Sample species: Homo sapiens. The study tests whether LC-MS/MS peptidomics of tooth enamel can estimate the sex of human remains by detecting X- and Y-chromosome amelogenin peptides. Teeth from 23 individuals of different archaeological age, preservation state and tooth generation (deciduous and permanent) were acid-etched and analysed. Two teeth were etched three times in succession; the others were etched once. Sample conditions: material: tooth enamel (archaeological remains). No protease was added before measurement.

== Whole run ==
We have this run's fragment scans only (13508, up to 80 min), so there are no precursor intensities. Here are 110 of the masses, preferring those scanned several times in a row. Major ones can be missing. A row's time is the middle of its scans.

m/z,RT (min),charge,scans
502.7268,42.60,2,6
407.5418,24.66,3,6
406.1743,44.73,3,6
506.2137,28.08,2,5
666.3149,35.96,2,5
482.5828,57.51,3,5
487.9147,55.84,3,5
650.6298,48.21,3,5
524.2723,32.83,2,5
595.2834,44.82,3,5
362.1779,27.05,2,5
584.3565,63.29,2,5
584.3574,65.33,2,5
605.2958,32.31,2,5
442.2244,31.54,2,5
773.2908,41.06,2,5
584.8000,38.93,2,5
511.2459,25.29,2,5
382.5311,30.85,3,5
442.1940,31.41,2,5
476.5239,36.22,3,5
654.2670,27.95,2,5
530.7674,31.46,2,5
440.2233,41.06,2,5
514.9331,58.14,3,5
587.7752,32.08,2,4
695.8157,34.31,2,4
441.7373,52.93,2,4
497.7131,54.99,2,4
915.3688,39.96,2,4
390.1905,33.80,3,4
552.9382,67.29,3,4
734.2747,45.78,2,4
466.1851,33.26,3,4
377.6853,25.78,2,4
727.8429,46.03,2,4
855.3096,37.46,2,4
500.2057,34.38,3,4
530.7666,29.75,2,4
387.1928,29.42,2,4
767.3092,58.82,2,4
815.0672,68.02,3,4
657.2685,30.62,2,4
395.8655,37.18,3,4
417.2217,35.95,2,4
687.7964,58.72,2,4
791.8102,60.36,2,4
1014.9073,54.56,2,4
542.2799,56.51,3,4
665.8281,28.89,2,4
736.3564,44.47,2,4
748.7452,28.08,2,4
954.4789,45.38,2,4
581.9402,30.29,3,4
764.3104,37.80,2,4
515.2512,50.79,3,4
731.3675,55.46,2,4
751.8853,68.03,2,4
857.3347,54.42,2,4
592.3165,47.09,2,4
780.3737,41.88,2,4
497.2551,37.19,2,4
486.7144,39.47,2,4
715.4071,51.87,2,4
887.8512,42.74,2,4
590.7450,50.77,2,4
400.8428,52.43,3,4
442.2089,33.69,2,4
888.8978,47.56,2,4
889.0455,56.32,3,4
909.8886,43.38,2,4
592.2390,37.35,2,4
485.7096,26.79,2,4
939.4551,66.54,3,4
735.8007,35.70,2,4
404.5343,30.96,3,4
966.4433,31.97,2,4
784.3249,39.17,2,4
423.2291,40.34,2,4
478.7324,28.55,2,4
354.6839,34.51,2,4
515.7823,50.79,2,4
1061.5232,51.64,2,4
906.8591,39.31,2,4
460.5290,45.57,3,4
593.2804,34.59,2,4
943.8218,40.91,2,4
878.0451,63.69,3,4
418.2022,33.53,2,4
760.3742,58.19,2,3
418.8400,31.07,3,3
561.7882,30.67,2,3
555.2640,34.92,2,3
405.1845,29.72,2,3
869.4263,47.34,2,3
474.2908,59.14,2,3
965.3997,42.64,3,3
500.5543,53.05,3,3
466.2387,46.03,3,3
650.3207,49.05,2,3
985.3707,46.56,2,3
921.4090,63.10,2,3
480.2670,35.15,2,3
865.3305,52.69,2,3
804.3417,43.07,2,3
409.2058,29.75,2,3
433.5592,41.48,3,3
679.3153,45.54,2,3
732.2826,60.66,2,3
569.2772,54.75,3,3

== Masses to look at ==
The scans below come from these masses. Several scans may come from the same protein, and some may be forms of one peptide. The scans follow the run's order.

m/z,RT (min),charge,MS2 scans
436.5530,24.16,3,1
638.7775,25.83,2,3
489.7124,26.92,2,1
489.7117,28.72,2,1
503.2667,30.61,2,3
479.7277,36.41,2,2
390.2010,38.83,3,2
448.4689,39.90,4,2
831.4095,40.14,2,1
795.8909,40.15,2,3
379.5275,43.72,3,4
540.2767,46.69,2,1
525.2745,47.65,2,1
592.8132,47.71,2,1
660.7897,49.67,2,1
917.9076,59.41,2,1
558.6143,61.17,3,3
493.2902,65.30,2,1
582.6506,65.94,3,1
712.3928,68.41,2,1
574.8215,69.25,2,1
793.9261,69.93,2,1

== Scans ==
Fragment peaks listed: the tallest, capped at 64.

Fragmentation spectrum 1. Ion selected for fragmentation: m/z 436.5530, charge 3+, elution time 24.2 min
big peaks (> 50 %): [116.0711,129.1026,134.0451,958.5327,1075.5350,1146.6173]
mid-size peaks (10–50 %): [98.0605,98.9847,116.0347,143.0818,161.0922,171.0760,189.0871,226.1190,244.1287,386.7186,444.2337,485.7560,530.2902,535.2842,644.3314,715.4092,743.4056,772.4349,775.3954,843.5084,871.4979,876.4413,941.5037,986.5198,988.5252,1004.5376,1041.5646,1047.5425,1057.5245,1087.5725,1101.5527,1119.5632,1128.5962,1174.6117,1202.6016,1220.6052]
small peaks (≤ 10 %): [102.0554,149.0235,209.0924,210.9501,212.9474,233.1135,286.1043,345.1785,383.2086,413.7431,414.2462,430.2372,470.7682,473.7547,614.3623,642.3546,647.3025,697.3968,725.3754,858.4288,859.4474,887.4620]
Call: STDKTKREEVD (99%)
From: Amelogenin, X isoform (AMELX, Q99217)
Peaks accounted for: {"134.0451": "y1", "233.1135": "y2", "647.3025": "y5", "775.3954": "y6", "876.4413": "y7", "1004.5376": "y8", "1119.5632": "y9", "1220.6052": "y10", "189.0871": "b2", "473.7547": "b8 2+", "1075.5350": "b9", "1174.6117": "b10", "116.0347": "y1-H2O", "858.4288": "y7-H2O", "986.5198": "y8-H2O", "1101.5527": "y9-H2O", "1202.6016": "y10-H2O", "171.0760": "b2-H2O", "286.1043": "b3-H2O", "644.3314": "b6-NH3", "1057.5245": "b9-H2O", "161.0922": "a2", "1047.5425": "a9", "1146.6173": "a10", "244.1287": "int(DK)", "345.1785": "int(TDK)", "414.2462": "int(KRE)", "102.0554": "imm E"}

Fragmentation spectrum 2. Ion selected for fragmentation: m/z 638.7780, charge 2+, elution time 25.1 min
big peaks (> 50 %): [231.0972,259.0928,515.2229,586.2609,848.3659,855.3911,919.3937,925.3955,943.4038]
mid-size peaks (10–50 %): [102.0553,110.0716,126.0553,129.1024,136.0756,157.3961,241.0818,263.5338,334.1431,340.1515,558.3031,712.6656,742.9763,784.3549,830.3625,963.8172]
Call: none found

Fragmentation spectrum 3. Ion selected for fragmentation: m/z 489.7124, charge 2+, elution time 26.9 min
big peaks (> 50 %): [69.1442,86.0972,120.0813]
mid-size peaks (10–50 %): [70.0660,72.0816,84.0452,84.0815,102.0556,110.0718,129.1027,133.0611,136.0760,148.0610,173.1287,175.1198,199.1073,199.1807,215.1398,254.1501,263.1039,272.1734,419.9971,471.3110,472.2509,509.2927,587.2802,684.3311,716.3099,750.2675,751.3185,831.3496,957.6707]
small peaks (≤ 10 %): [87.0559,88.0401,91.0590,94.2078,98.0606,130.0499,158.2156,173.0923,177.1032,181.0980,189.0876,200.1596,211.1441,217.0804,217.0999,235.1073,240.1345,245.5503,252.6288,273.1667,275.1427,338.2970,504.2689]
Call: FDEDAEPR (99%)
From: 45 kDa calcium-binding protein (SDF4, Q9BRK5)
Peaks accounted for: {"175.1198": "y1", "272.1734": "y2", "472.2509": "y4", "587.2802": "y5", "831.3496": "y7", "263.1039": "b2", "235.1073": "a2", "70.0660": "imm P", "84.0452": "imm E-H2O", "88.0401": "imm D", "102.0556": "imm E", "120.0813": "imm F"}

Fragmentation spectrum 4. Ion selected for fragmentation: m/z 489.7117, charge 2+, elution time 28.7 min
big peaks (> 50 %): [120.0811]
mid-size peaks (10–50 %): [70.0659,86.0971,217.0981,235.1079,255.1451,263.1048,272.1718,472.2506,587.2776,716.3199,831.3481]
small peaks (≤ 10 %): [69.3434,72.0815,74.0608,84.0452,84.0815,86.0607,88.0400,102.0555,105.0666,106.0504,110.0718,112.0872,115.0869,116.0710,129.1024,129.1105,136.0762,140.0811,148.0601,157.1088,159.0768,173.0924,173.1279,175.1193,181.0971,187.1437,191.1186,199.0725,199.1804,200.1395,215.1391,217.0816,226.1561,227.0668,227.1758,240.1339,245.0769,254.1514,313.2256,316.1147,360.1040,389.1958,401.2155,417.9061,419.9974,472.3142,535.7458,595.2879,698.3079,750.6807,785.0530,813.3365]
Same precursor as scan 3, but 2 min later. The peaks in common include scan 3's b2, y1, y2, y4, y5 and y7.
Call: FDEDAEPR (99%)
From: 45 kDa calcium-binding protein (SDF4, Q9BRK5)
Peaks accounted for: {"175.1193": "y1", "272.1718": "y2", "401.2155": "y3", "472.2506": "y4", "587.2776": "y5", "716.3199": "y6", "831.3481": "y7", "263.1048": "b2", "157.1088": "y1-H2O", "255.1451": "y2-NH3", "698.3079": "y6-H2O", "813.3365": "y7-H2O", "235.1079": "a2", "217.0816": "int(DE-CO)", "227.0668": "int(DE-H2O)", "245.0769": "int(DE)", "316.1147": "int(EDA)", "360.1040": "int(DED)", "70.0659": "imm P", "84.0452": "imm E-H2O", "88.0400": "imm D", "102.0555": "imm E", "112.0872": "imm R-NH3", "120.0811": "imm F"}

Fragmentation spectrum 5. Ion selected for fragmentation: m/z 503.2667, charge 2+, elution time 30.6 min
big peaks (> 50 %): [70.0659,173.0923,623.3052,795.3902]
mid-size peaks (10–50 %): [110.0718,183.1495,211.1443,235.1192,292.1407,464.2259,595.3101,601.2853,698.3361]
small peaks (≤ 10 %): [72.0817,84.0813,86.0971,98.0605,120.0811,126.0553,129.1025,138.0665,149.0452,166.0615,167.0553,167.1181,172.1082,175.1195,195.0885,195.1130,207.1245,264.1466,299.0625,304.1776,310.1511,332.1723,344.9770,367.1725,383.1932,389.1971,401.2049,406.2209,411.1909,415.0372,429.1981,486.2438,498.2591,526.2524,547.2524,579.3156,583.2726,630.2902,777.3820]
Call: PLPPHPGHPG (99%)
From: Amelogenin, X isoform (AMELX, Q99217) (or a close relative)
Peaks accounted for: {"173.0923": "y2", "310.1511": "y3", "367.1725": "y4", "464.2259": "y5", "601.2853": "y6", "698.3361": "y7", "795.3902": "y8", "211.1443": "b2", "292.1407": "y3-H2O", "183.1495": "a2", "167.1181": "int(PP-CO)", "195.0885": "int(GH)", "195.1130": "int(PP)", "207.1245": "int(PH-CO)", "235.1192": "int(PH)", "332.1723": "int(PPH)", "429.1981": "int(HPGH)", "486.2438": "int(PPHPG)", "526.2524": "int(PHPGH)", "623.3052": "int(PPHPGH)", "70.0659": "imm P", "86.0971": "imm L/I", "110.0718": "imm H"}

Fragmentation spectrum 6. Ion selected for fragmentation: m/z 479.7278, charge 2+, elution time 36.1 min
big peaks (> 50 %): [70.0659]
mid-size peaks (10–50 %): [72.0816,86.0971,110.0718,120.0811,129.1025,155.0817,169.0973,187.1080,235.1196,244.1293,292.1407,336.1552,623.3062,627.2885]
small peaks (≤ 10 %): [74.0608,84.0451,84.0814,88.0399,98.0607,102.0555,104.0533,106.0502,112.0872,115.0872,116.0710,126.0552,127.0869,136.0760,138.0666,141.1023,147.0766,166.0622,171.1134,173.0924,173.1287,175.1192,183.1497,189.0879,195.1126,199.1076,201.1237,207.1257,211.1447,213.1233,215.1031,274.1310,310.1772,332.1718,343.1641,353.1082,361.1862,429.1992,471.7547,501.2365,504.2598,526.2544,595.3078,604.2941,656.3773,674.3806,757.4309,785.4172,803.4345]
Call: PPHPGHPGY (30%)
From: Amelogenin, X isoform (AMELX, Q99217) (or a close relative), if the peptide is right
Peaks accounted for: {"336.1552": "y3", "627.2885": "y6", "195.1126": "b2", "332.1718": "b3", "623.3062": "b6", "595.3078": "a6", "292.1407": "int(HPG)", "429.1992": "int(HPGH)", "526.2544": "int(PHPGH)", "70.0659": "imm P", "110.0718": "imm H", "136.0760": "imm Y"}

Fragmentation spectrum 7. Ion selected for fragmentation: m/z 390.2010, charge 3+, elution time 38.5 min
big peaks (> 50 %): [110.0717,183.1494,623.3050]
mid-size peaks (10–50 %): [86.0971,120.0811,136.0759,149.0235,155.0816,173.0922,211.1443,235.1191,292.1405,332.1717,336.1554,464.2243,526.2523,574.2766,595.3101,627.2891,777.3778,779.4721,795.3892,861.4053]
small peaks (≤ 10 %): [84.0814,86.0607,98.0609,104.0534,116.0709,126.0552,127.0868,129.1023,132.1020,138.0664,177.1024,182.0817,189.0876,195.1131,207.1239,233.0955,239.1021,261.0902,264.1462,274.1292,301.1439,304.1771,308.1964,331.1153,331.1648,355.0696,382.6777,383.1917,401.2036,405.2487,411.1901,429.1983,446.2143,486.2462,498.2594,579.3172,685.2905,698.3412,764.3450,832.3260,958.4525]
Relative to scan 5, this peptide measures about 163.06 Da heavier. The peaks in common include that scan's b2. Shifted by that mass: that scan's y2 to 336.1554 (y3 here), y5 to 627.2891 (y6 here), y6 to 764.3450 (y7 here), y7 to 861.4053 (y8 here), y8 to 958.4525 (y9 here).
Call: PLPPHPGHPGY (99%)
From: Amelogenin, X isoform (AMELX, Q99217) (or a close relative)
Peaks accounted for: {"182.0817": "y1", "239.1021": "y2", "336.1554": "y3", "627.2891": "y6", "764.3450": "y7", "382.6777": "y7 2+", "861.4053": "y8", "958.4525": "y9", "211.1443": "b2", "308.1964": "b3", "405.2487": "b4", "183.1494": "a2", "127.0868": "int(PG-CO)", "155.0816": "int(PG)", "195.1131": "int(PP)", "207.1239": "int(PH-CO)", "235.1191": "int(PH)", "292.1405": "int(HPG)", "332.1717": "int(PPH)", "429.1983": "int(HPGH)", "446.2143": "int(PGHPG)", "486.2462": "int(PPHPG)", "526.2523": "int(PHPGH)", "623.3050": "int(PPHPGH)", "86.0971": "imm L/I", "110.0717": "imm H", "136.0759": "imm Y"}

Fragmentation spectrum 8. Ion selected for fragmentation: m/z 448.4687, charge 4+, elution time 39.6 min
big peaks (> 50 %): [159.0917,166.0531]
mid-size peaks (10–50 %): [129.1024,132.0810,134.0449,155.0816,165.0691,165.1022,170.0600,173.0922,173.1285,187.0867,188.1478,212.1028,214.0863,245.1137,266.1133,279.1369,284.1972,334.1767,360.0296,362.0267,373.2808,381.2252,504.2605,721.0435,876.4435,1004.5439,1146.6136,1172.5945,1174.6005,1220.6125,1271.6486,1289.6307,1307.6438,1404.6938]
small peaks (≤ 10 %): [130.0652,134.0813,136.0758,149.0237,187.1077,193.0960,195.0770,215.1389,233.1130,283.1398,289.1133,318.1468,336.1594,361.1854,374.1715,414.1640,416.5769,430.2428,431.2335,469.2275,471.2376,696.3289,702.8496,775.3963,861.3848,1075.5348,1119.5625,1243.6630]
Compared with scan 1, this peptide measures about 483.21 Da heavier. Shared peaks include scan 1's y1, y2, y6, y7, y8, y9 and y10.
Call: EAWPSTDKTKREEVD (99%)
From: Amelogenin, X isoform (AMELX, Q99217)
Peaks accounted for: {"134.0449": "y1", "233.1130": "y2", "775.3963": "y6", "876.4435": "y7", "1004.5439": "y8", "1119.5625": "y9", "1220.6125": "y10", "1307.6438": "y11", "1404.6938": "y12", "702.8496": "y12 2+", "1289.6307": "y11-H2O", "173.0922": "a2", "159.0917": "imm W"}

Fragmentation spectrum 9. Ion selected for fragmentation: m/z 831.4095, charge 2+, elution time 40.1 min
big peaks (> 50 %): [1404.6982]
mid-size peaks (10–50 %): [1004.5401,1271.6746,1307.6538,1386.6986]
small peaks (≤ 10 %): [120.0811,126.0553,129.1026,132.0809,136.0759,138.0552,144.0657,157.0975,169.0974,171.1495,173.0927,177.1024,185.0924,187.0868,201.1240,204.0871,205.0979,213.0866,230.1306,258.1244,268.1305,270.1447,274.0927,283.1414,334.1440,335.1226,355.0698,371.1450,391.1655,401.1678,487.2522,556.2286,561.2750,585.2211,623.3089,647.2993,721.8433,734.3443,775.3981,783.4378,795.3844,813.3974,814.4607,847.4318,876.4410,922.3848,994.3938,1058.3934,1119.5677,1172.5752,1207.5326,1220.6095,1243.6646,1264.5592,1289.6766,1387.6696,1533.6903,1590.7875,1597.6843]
Against scan 8, this peptide measures about 129.04 Da lighter. The peaks in common include scan 8's y6, y7, y8, y9, y10, y11 and y12.
Call: AWPSTDKTKREEVD (99%)
From: Amelogenin, X isoform (AMELX, Q99217)
Peaks accounted for: {"647.2993": "y5", "775.3981": "y6", "876.4410": "y7", "1004.5401": "y8", "1119.5677": "y9", "1220.6095": "y10", "1307.6538": "y11", "1404.6982": "y12", "1590.7875": "y13", "258.1244": "b2", "1386.6986": "y12-H2O", "1387.6696": "y12-NH3", "230.1306": "a2", "157.0975": "int(PS-CO)", "185.0924": "int(PS)", "401.1678": "int(PSTD)"}

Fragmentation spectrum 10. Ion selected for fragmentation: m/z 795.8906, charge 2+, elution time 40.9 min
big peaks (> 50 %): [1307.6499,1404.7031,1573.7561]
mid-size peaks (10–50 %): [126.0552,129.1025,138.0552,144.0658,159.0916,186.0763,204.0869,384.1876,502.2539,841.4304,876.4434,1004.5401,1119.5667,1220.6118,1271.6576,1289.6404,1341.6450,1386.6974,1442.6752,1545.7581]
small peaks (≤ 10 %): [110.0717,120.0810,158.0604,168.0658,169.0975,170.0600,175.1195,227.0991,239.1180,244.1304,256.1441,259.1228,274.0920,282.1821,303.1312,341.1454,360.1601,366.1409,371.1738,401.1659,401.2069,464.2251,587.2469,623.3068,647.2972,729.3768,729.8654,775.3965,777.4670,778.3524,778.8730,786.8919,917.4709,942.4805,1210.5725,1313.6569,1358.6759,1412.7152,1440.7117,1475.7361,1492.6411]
Relative to scan 9, the neutral mass is about 71.04 Da lighter. The peaks in common include that scan's y5, y6, y7, y8, y9, y10, y11 and y12.
Call: WPSTDKTKREEVD (99%)
From: Amelogenin, X isoform (AMELX, Q99217)
Peaks accounted for: {"647.2972": "y5", "775.3965": "y6", "876.4434": "y7", "1004.5401": "y8", "1119.5667": "y9", "1220.6118": "y10", "1307.6499": "y11", "1404.7031": "y12", "371.1738": "b3", "587.2469": "b5", "1358.6759": "b11", "729.3768": "b12 2+", "1289.6404": "y11-H2O", "1386.6974": "y12-H2O", "1341.6450": "b11-NH3", "1440.7117": "b12-NH3", "256.1441": "a2", "786.8919": "p-H2O 2+", "244.1304": "int(DK)", "401.1659": "int(PSTD)", "159.0916": "imm W"}

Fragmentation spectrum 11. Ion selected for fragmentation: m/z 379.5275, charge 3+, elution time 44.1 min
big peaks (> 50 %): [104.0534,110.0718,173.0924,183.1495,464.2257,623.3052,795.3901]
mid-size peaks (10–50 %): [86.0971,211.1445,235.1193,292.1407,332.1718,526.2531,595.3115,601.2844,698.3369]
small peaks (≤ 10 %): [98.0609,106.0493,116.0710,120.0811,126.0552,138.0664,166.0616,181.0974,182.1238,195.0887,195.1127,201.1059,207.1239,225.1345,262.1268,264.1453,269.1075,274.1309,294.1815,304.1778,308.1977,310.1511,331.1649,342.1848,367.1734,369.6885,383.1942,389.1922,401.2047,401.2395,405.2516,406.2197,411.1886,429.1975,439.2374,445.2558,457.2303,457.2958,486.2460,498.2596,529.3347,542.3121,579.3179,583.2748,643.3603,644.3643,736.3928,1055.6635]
Against scan 5, this peptide measures about 131.04 Da heavier. Shared peaks include that scan's y2, y3, y4, y5, y6, y7 and y8. Shifted by that mass: that scan's b2 to 342.1848 (b3 here).
Call: MPLPPHPGHPG (99%)
From: Amelogenin, X isoform (AMELX, Q99217) (or a close relative)
Peaks accounted for: {"173.0924": "y2", "310.1511": "y3", "367.1734": "y4", "464.2257": "y5", "601.2844": "y6", "698.3369": "y7", "795.3901": "y8", "342.1848": "b3", "439.2374": "b4", "292.1407": "y3-H2O", "201.1059": "a2", "183.1495": "int(PL-CO)", "195.0887": "int(GH)", "195.1127": "int(PP)", "207.1239": "int(PH-CO)", "211.1445": "int(PL)", "235.1193": "int(PH)", "308.1977": "int(PLP)", "332.1718": "int(PPH)", "389.1922": "int(PHPG)", "405.2516": "int(PLPP)", "429.1975": "int(HPGH)", "445.2558": "int(LPPH)", "486.2460": "int(PPHPG)", "526.2531": "int(PHPGH)", "542.3121": "int(PLPPH)", "623.3052": "int(PPHPGH)", "86.0971": "imm L/I", "104.0534": "imm M", "110.0718": "imm H"}

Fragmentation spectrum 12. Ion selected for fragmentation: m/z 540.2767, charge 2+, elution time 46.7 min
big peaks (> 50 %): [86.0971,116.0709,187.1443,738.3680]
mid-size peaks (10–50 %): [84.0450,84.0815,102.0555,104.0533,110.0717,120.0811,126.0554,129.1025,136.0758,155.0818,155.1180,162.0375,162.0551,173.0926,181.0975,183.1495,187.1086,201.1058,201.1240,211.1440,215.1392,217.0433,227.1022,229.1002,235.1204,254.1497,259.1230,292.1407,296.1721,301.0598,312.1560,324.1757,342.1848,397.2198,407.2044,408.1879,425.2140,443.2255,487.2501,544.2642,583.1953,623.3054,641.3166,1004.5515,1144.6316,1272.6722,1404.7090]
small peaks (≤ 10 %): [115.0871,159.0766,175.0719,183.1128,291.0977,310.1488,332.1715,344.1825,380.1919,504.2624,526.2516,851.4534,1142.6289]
Compared with scan 11, this peptide measures about 57.02 Da lighter. Shared peaks include scan 11's b3. Shifted by that mass: scan 11's y2 to 116.0709 (y1 here), y4 to 310.1488 (y3 here), y5 to 407.2044 (y4 here), y6 to 544.2642 (y5 here), y7 to 641.3166 (y6 here).
Call: MPLPPHPGHP (98%)
From: Amelogenin, X isoform (AMELX, Q99217) (or a close relative)
Peaks accounted for: {"116.0709": "y1", "310.1488": "y3", "407.2044": "y4", "544.2642": "y5", "641.3166": "y6", "738.3680": "y7", "851.4534": "y8", "229.1002": "b2", "342.1848": "b3", "235.1204": "y2-H2O", "292.1407": "y3-H2O", "324.1757": "b3-H2O", "201.1058": "a2", "332.1715": "int(PPH)", "526.2516": "int(PHPGH)", "623.3054": "int(PPHPGH)", "86.0971": "imm L/I", "104.0533": "imm M", "110.0717": "imm H"}

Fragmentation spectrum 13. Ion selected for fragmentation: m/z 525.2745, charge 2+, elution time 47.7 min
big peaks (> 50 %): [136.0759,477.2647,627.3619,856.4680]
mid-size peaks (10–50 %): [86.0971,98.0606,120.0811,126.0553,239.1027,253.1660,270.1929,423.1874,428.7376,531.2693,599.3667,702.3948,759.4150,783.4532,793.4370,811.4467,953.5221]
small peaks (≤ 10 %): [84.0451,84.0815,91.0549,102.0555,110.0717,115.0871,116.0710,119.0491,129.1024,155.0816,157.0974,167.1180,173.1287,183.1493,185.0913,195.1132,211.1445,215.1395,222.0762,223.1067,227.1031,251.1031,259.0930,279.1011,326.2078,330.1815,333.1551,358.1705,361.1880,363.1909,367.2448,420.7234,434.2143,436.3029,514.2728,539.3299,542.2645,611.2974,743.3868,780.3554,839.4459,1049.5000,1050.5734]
Call: IRPPYPSYG (95%)
From: Amelogenin, X isoform (AMELX, Q99217)
Peaks accounted for: {"239.1027": "y2", "423.1874": "y4", "780.3554": "y7", "270.1929": "b2", "367.2448": "b3", "627.3619": "b5", "811.4467": "b7", "253.1660": "b2-NH3", "793.4370": "b7-H2O", "599.3667": "a5", "783.4532": "a7", "542.2645": "int(PPYPS)", "86.0971": "imm L/I", "136.0759": "imm Y"}

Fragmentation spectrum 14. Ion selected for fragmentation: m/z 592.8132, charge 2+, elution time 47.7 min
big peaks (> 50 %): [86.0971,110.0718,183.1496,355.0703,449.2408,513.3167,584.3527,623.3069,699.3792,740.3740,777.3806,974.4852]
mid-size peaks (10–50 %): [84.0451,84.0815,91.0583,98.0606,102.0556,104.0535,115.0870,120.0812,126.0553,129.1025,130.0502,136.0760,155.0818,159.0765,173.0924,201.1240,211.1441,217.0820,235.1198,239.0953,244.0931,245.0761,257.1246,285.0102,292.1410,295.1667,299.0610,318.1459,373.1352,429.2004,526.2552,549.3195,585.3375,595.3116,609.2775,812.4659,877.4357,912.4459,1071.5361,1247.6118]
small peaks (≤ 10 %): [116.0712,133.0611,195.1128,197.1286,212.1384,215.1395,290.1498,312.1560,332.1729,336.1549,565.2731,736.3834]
Call: LPPHPGHPGYI (99%)
From: Amelogenin, X isoform (AMELX, Q99217) (or a close relative)
Peaks accounted for: {"295.1667": "y2", "449.2408": "y4", "740.3740": "y7", "877.4357": "y8", "974.4852": "y9", "1071.5361": "y10", "211.1441": "b2", "736.3834": "b7", "183.1496": "a2", "292.1410": "int(HPG)", "318.1459": "int(PGY)", "332.1729": "int(PPH)", "429.2004": "int(HPGH)", "526.2552": "int(PHPGH)", "609.2775": "int(PGHPGY)", "623.3069": "int(PPHPGH)", "86.0971": "imm L/I", "110.0718": "imm H", "136.0760": "imm Y"}

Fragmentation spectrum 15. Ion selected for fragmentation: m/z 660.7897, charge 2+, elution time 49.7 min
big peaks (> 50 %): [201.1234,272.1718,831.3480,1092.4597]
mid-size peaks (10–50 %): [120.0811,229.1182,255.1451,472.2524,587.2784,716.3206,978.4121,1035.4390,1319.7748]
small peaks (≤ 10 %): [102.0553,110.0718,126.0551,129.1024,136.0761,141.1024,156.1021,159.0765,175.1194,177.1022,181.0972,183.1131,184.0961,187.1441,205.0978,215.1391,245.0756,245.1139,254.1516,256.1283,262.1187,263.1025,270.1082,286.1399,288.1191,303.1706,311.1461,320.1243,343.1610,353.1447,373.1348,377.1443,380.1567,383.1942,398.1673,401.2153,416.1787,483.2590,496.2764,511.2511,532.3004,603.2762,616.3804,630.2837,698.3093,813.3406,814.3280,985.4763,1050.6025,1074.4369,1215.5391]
Compared with scan 3, this peptide measures about 342.15 Da heavier. Recurring here: that scan's y1, y2, y4, y5 and y7.
Call: DLGGFDEDAEPR (99%)
From: 45 kDa calcium-binding protein (SDF4, Q9BRK5)
Peaks accounted for: {"175.1194": "y1", "272.1718": "y2", "401.2153": "y3", "472.2524": "y4", "587.2784": "y5", "716.3206": "y6", "831.3480": "y7", "416.1787": "y7 2+", "978.4121": "y8", "1035.4390": "y9", "1092.4597": "y10", "603.2762": "y11 2+", "229.1182": "b2", "286.1399": "b3", "343.1610": "b4", "255.1451": "y2-NH3", "698.3093": "y6-H2O", "813.3406": "y7-H2O", "814.3280": "y7-NH3", "201.1234": "a2", "177.1022": "int(GF-CO)", "205.0978": "int(GF)", "245.0756": "int(DE)", "262.1187": "int(GGF)", "263.1025": "int(FD)", "320.1243": "int(GFD)", "377.1443": "int(GGFD)", "102.0553": "imm E", "120.0811": "imm F"}

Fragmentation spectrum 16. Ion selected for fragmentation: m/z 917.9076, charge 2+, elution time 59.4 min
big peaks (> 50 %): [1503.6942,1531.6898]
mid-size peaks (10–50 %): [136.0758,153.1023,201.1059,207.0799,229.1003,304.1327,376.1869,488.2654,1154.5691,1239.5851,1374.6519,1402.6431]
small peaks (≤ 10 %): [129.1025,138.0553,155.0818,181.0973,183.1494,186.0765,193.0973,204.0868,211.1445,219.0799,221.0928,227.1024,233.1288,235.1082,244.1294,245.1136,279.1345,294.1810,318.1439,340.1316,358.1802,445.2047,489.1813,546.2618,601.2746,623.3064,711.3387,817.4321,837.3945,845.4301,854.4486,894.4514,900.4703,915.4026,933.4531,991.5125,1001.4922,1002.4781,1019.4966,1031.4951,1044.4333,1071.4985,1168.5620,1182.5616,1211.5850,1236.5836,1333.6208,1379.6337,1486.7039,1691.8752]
Call: SMIRPPYSSYGYEPMG (99%)
From: Amelogenin, Y isoform (AMELY, Q99218)
Peaks accounted for: {"207.0799": "y2", "304.1327": "y3", "219.0799": "b2", "488.2654": "b4", "845.4301": "b7", "1019.4966": "b9", "1182.5616": "b10", "1239.5851": "b11", "1402.6431": "b12", "1531.6898": "b13", "1001.4922": "b9-H2O", "1002.4781": "b9-NH3", "1154.5691": "a10", "1211.5850": "a11", "1374.6519": "a12", "1503.6942": "a13", "445.2047": "int(PPYS)", "136.0758": "imm Y"}

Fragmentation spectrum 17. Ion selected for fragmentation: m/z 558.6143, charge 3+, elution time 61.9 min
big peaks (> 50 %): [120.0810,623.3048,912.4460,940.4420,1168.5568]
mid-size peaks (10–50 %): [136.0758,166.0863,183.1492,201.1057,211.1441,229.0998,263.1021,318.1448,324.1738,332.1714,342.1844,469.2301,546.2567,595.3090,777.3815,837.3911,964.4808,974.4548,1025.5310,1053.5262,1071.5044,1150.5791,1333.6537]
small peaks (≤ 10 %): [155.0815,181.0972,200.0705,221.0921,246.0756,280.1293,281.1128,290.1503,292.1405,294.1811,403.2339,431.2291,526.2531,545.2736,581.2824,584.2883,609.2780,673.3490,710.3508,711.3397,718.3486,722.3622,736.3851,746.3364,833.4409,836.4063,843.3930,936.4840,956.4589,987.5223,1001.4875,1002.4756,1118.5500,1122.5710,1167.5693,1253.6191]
Compared with scan 11, the neutral mass is about 537.26 Da heavier. Shared peaks include scan 11's b3. Moved by the same mass: scan 11's y2 to 710.3508 (y6 here), y5 to 1001.4875 (y9 here).
Call: MPLPPHPGHPGYINF (99%)
From: Amelogenin, X isoform (AMELX, Q99217) (or a close relative)
Peaks accounted for: {"166.0863": "y1", "280.1293": "y2", "710.3508": "y6", "1001.4875": "y9", "229.0998": "b2", "342.1844": "b3", "673.3490": "b6", "964.4808": "b9", "1118.5500": "b11", "263.1021": "y2-NH3", "324.1738": "b3-H2O", "201.1057": "a2", "936.4840": "a9", "292.1405": "int(HPG)", "318.1448": "int(PGY)", "332.1714": "int(PPH)", "431.2291": "int(PGYI)", "526.2531": "int(PHPGH)", "545.2736": "int(PGYIN)", "609.2780": "int(PGHPGY)", "623.3048": "int(PPHPGH)", "120.0810": "imm F", "136.0758": "imm Y"}

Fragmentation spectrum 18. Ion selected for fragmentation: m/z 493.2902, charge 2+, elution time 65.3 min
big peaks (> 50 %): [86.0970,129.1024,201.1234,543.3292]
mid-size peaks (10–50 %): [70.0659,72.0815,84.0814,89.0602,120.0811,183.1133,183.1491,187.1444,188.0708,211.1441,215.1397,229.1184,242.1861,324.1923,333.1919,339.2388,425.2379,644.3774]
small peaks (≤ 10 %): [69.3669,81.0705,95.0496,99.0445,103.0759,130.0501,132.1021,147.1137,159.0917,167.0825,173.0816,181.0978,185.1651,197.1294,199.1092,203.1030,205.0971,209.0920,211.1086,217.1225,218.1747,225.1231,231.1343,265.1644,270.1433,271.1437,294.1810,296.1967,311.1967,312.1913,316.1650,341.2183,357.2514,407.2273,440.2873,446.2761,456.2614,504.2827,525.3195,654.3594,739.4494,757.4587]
Call: EVLTPLKW (99%)
From: Amelogenin, X isoform (AMELX, Q99217)
Peaks accounted for: {"205.0971": "y1", "333.1919": "y2", "446.2761": "y3", "543.3292": "y4", "644.3774": "y5", "757.4587": "y6", "229.1184": "b2", "316.1650": "y2-NH3", "525.3195": "y4-H2O", "739.4494": "y6-H2O", "211.1086": "b2-H2O", "324.1923": "b3-H2O", "425.2379": "b4-H2O", "201.1234": "a2", "181.0978": "int(TP-H2O)", "183.1491": "int(PL-CO)", "187.1444": "int(LT-CO)", "197.1294": "int(LT-H2O)", "199.1092": "int(TP)", "211.1441": "int(PL)", "215.1397": "int(LT)", "242.1861": "int(LK)", "294.1810": "int(LTP-H2O)", "312.1913": "int(LTP)", "339.2388": "int(PLK)", "440.2873": "int(TPLK)", "70.0659": "imm P", "72.0815": "imm V", "84.0814": "imm K-NH3", "86.0970": "imm L/I", "159.0917": "imm W"}

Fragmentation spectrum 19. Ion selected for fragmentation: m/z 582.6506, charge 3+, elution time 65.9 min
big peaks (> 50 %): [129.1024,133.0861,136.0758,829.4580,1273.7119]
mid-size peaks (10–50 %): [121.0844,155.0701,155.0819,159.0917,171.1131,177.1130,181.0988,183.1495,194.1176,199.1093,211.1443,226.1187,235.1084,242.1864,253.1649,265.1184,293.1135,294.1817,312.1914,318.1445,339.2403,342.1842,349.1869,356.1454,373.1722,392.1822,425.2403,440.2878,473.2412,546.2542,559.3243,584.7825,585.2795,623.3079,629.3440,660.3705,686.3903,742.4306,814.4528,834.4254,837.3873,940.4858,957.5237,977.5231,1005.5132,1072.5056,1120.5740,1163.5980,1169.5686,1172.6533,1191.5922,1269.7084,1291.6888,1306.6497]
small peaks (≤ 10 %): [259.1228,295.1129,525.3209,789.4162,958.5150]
Call: TPLKWYQSIRPPYP (99%)
From: Amelogenin, X isoform (AMELX, Q99217)
Peaks accounted for: {"473.2412": "y4", "629.3440": "y5", "742.4306": "y6", "829.4580": "y7", "957.5237": "y8", "1120.5740": "y9", "1306.6497": "y10", "199.1093": "b2", "312.1914": "b3", "440.2878": "b4", "789.4162": "b6", "1273.7119": "b10", "940.4858": "y8-NH3", "181.0988": "b2-H2O", "294.1817": "b3-H2O", "171.1131": "a2", "339.2403": "int(PLK)", "525.3209": "int(PLKW)", "136.0758": "imm Y", "159.0917": "imm W"}

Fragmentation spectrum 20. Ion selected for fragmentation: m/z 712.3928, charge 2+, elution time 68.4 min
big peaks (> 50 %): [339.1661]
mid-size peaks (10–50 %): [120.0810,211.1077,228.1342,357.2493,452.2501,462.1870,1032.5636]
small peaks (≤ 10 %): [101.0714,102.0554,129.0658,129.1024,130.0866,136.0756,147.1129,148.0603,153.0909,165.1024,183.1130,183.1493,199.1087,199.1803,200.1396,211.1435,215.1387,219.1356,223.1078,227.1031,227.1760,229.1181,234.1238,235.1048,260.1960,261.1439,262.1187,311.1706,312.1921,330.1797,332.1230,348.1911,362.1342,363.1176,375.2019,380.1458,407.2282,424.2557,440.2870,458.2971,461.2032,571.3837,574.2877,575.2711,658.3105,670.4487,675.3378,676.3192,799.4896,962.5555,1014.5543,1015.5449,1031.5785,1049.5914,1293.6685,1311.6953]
Call: INFSYEVLTPLK (99%)
From: Amelogenin, X isoform (AMELX, Q99217)
Peaks accounted for: {"147.1129": "y1", "260.1960": "y2", "357.2493": "y3", "458.2971": "y4", "571.3837": "y5", "670.4487": "y6", "799.4896": "y7", "962.5555": "y8", "1049.5914": "y9", "228.1342": "b2", "375.2019": "b3", "129.1024": "y1-H2O", "130.0866": "y1-NH3", "440.2870": "y4-H2O", "1031.5785": "y9-H2O", "1032.5636": "y9-NH3", "1293.6685": "y11-NH3", "211.1077": "b2-NH3", "200.1396": "a2", "183.1493": "int(PL-CO)", "199.1087": "int(TP)", "211.1435": "int(PL)", "215.1387": "int(LT)", "229.1181": "int(EV)", "234.1238": "int(NF-CO)", "262.1187": "int(NF)", "312.1921": "int(LTP)", "362.1342": "int(SYE-H2O)", "380.1458": "int(SYE)", "102.0554": "imm E", "120.0810": "imm F", "136.0756": "imm Y"}

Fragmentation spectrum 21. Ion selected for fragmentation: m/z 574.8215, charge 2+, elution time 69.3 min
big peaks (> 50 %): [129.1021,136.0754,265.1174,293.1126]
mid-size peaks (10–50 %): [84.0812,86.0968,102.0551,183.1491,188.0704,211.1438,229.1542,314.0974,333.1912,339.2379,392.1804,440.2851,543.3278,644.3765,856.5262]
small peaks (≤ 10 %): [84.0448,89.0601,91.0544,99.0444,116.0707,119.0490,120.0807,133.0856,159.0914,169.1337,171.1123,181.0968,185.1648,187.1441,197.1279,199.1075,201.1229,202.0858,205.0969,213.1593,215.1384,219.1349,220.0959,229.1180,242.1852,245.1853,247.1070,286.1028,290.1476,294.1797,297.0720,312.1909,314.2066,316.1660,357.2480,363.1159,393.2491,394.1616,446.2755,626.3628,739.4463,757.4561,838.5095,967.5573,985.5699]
Compared with scan 18, this peptide measures about 163.06 Da heavier. Recurring here: that scan's y1, y2, y3, y4, y5 and y6. Moved by the same mass: that scan's b2 to 392.1804 (b3 here).
Call: YEVLTPLKW (99%)
From: Amelogenin, X isoform (AMELX, Q99217)
Peaks accounted for: {"205.0969": "y1", "333.1912": "y2", "446.2755": "y3", "543.3278": "y4", "644.3765": "y5", "757.4561": "y6", "856.5262": "y7", "985.5699": "y8", "293.1126": "b2", "392.1804": "b3", "316.1660": "y2-NH3", "626.3628": "y5-H2O", "739.4463": "y6-H2O", "838.5095": "y7-H2O", "967.5573": "y8-H2O", "265.1174": "a2", "171.1123": "int(TP-CO)", "181.0968": "int(TP-H2O)", "183.1491": "int(PL-CO)", "185.1648": "int(VL-CO)", "187.1441": "int(LT-CO)", "197.1279": "int(LT-H2O)", "199.1075": "int(TP)", "201.1229": "int(EV-CO)", "211.1438": "int(PL)", "213.1593": "int(VL)", "215.1384": "int(LT)", "229.1180": "int(EV)", "242.1852": "int(LK)", "294.1797": "int(LTP-H2O)", "312.1909": "int(LTP)", "314.2066": "int(VLT)", "339.2379": "int(PLK)", "440.2851": "int(TPLK)", "84.0448": "imm E-H2O", "84.0812": "imm K-NH3", "86.0968": "imm L/I", "102.0551": "imm E", "136.0754": "imm Y", "159.0914": "imm W"}

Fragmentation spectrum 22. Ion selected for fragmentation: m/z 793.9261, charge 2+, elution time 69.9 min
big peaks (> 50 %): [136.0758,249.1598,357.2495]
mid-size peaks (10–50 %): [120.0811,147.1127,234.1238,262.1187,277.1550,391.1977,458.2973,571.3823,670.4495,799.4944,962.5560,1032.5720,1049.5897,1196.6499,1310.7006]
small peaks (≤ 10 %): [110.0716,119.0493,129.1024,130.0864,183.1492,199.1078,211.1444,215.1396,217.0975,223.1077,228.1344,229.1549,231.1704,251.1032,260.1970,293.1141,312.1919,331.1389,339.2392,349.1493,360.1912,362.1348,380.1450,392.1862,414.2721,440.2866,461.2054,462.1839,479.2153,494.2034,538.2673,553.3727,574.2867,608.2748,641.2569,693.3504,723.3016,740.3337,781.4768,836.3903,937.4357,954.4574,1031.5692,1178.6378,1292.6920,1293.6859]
Relative to scan 20, the neutral mass is about 163.07 Da heavier. The peaks in common include scan 20's y2, y3, y4, y5, y6, y7, y8 and y9. Shifted by that mass: that scan's b2 to 391.1977 (b3 here), b3 to 538.2673 (b4 here).
Call: YINFSYEVLTPLK (99%)
From: Amelogenin, X isoform (AMELX, Q99217)
Peaks accounted for: {"147.1127": "y1", "260.1970": "y2", "357.2495": "y3", "458.2973": "y4", "571.3823": "y5", "670.4495": "y6", "799.4944": "y7", "962.5560": "y8", "1049.5897": "y9", "1196.6499": "y10", "1310.7006": "y11", "277.1550": "b2", "391.1977": "b3", "538.2673": "b4", "129.1024": "y1-H2O", "130.0864": "y1-NH3", "339.2392": "y3-H2O", "440.2866": "y4-H2O", "553.3727": "y5-H2O", "781.4768": "y7-H2O", "1031.5692": "y9-H2O", "1178.6378": "y10-H2O", "1292.6920": "y11-H2O", "608.2748": "b5-NH3", "249.1598": "a2", "183.1492": "int(PL-CO)", "199.1078": "int(TP)", "211.1444": "int(PL)", "215.1396": "int(LT)", "223.1077": "int(SY-CO)", "228.1344": "int(IN)", "234.1238": "int(NF-CO)", "251.1032": "int(SY)", "262.1187": "int(NF)", "293.1141": "int(YE)", "312.1919": "int(LTP)", "331.1389": "int(NFS-H2O)", "349.1493": "int(NFS)", "362.1348": "int(SYE-H2O)", "380.1450": "int(SYE)", "479.2153": "int(SYEV)", "120.0811": "imm F", "136.0758": "imm Y"}

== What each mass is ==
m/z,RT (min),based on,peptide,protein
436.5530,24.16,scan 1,STDKTKREEVD,AMELX
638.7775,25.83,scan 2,unknown,-
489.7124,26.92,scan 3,FDEDAEPR,SDF4
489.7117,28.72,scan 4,FDEDAEPR,SDF4
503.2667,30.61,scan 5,PLPPHPGHPG,AMELX (or a close relative)
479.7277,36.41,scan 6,PPHPGHPGY (only a guess),"AMELX (or a close relative), if the peptide is right"
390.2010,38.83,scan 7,PLPPHPGHPGY,AMELX (or a close relative)
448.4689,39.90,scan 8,EAWPSTDKTKREEVD,AMELX
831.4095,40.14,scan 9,AWPSTDKTKREEVD,AMELX
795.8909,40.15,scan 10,WPSTDKTKREEVD,AMELX
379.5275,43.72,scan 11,MPLPPHPGHPG,AMELX (or a close relative)
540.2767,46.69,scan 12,MPLPPHPGHP,AMELX (or a close relative)
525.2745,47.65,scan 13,IRPPYPSYG,AMELX
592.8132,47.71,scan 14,LPPHPGHPGYI,AMELX (or a close relative)
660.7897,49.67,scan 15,DLGGFDEDAEPR,SDF4
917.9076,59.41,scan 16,SMIRPPYSSYGYEPMG,AMELY
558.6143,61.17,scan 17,MPLPPHPGHPGYINF,AMELX (or a close relative)
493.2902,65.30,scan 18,EVLTPLKW,AMELX
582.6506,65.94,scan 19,TPLKWYQSIRPPYP,AMELX
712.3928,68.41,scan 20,INFSYEVLTPLK,AMELX
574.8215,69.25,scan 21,YEVLTPLKW,AMELX
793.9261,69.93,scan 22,YINFSYEVLTPLK,AMELX

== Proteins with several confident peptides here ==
- Scans 1, 5, 7, 8, 9, 10, 11, 12, 13, 14, 17, 18, 19, 20, 21 and 22: 16 peptides of Amelogenin, X isoform (AMELX, Q99217). These scans cover residues 17-53 and 177-191 of its 191 residues. 6 of the peptides could also come from a close relative. Scan 6 may belong here too.
- Scans 3, 4 and 15: 2 peptides of 45 kDa calcium-binding protein (SDF4, Q9BRK5). These scans cover residues 86-97 of its 362 residues.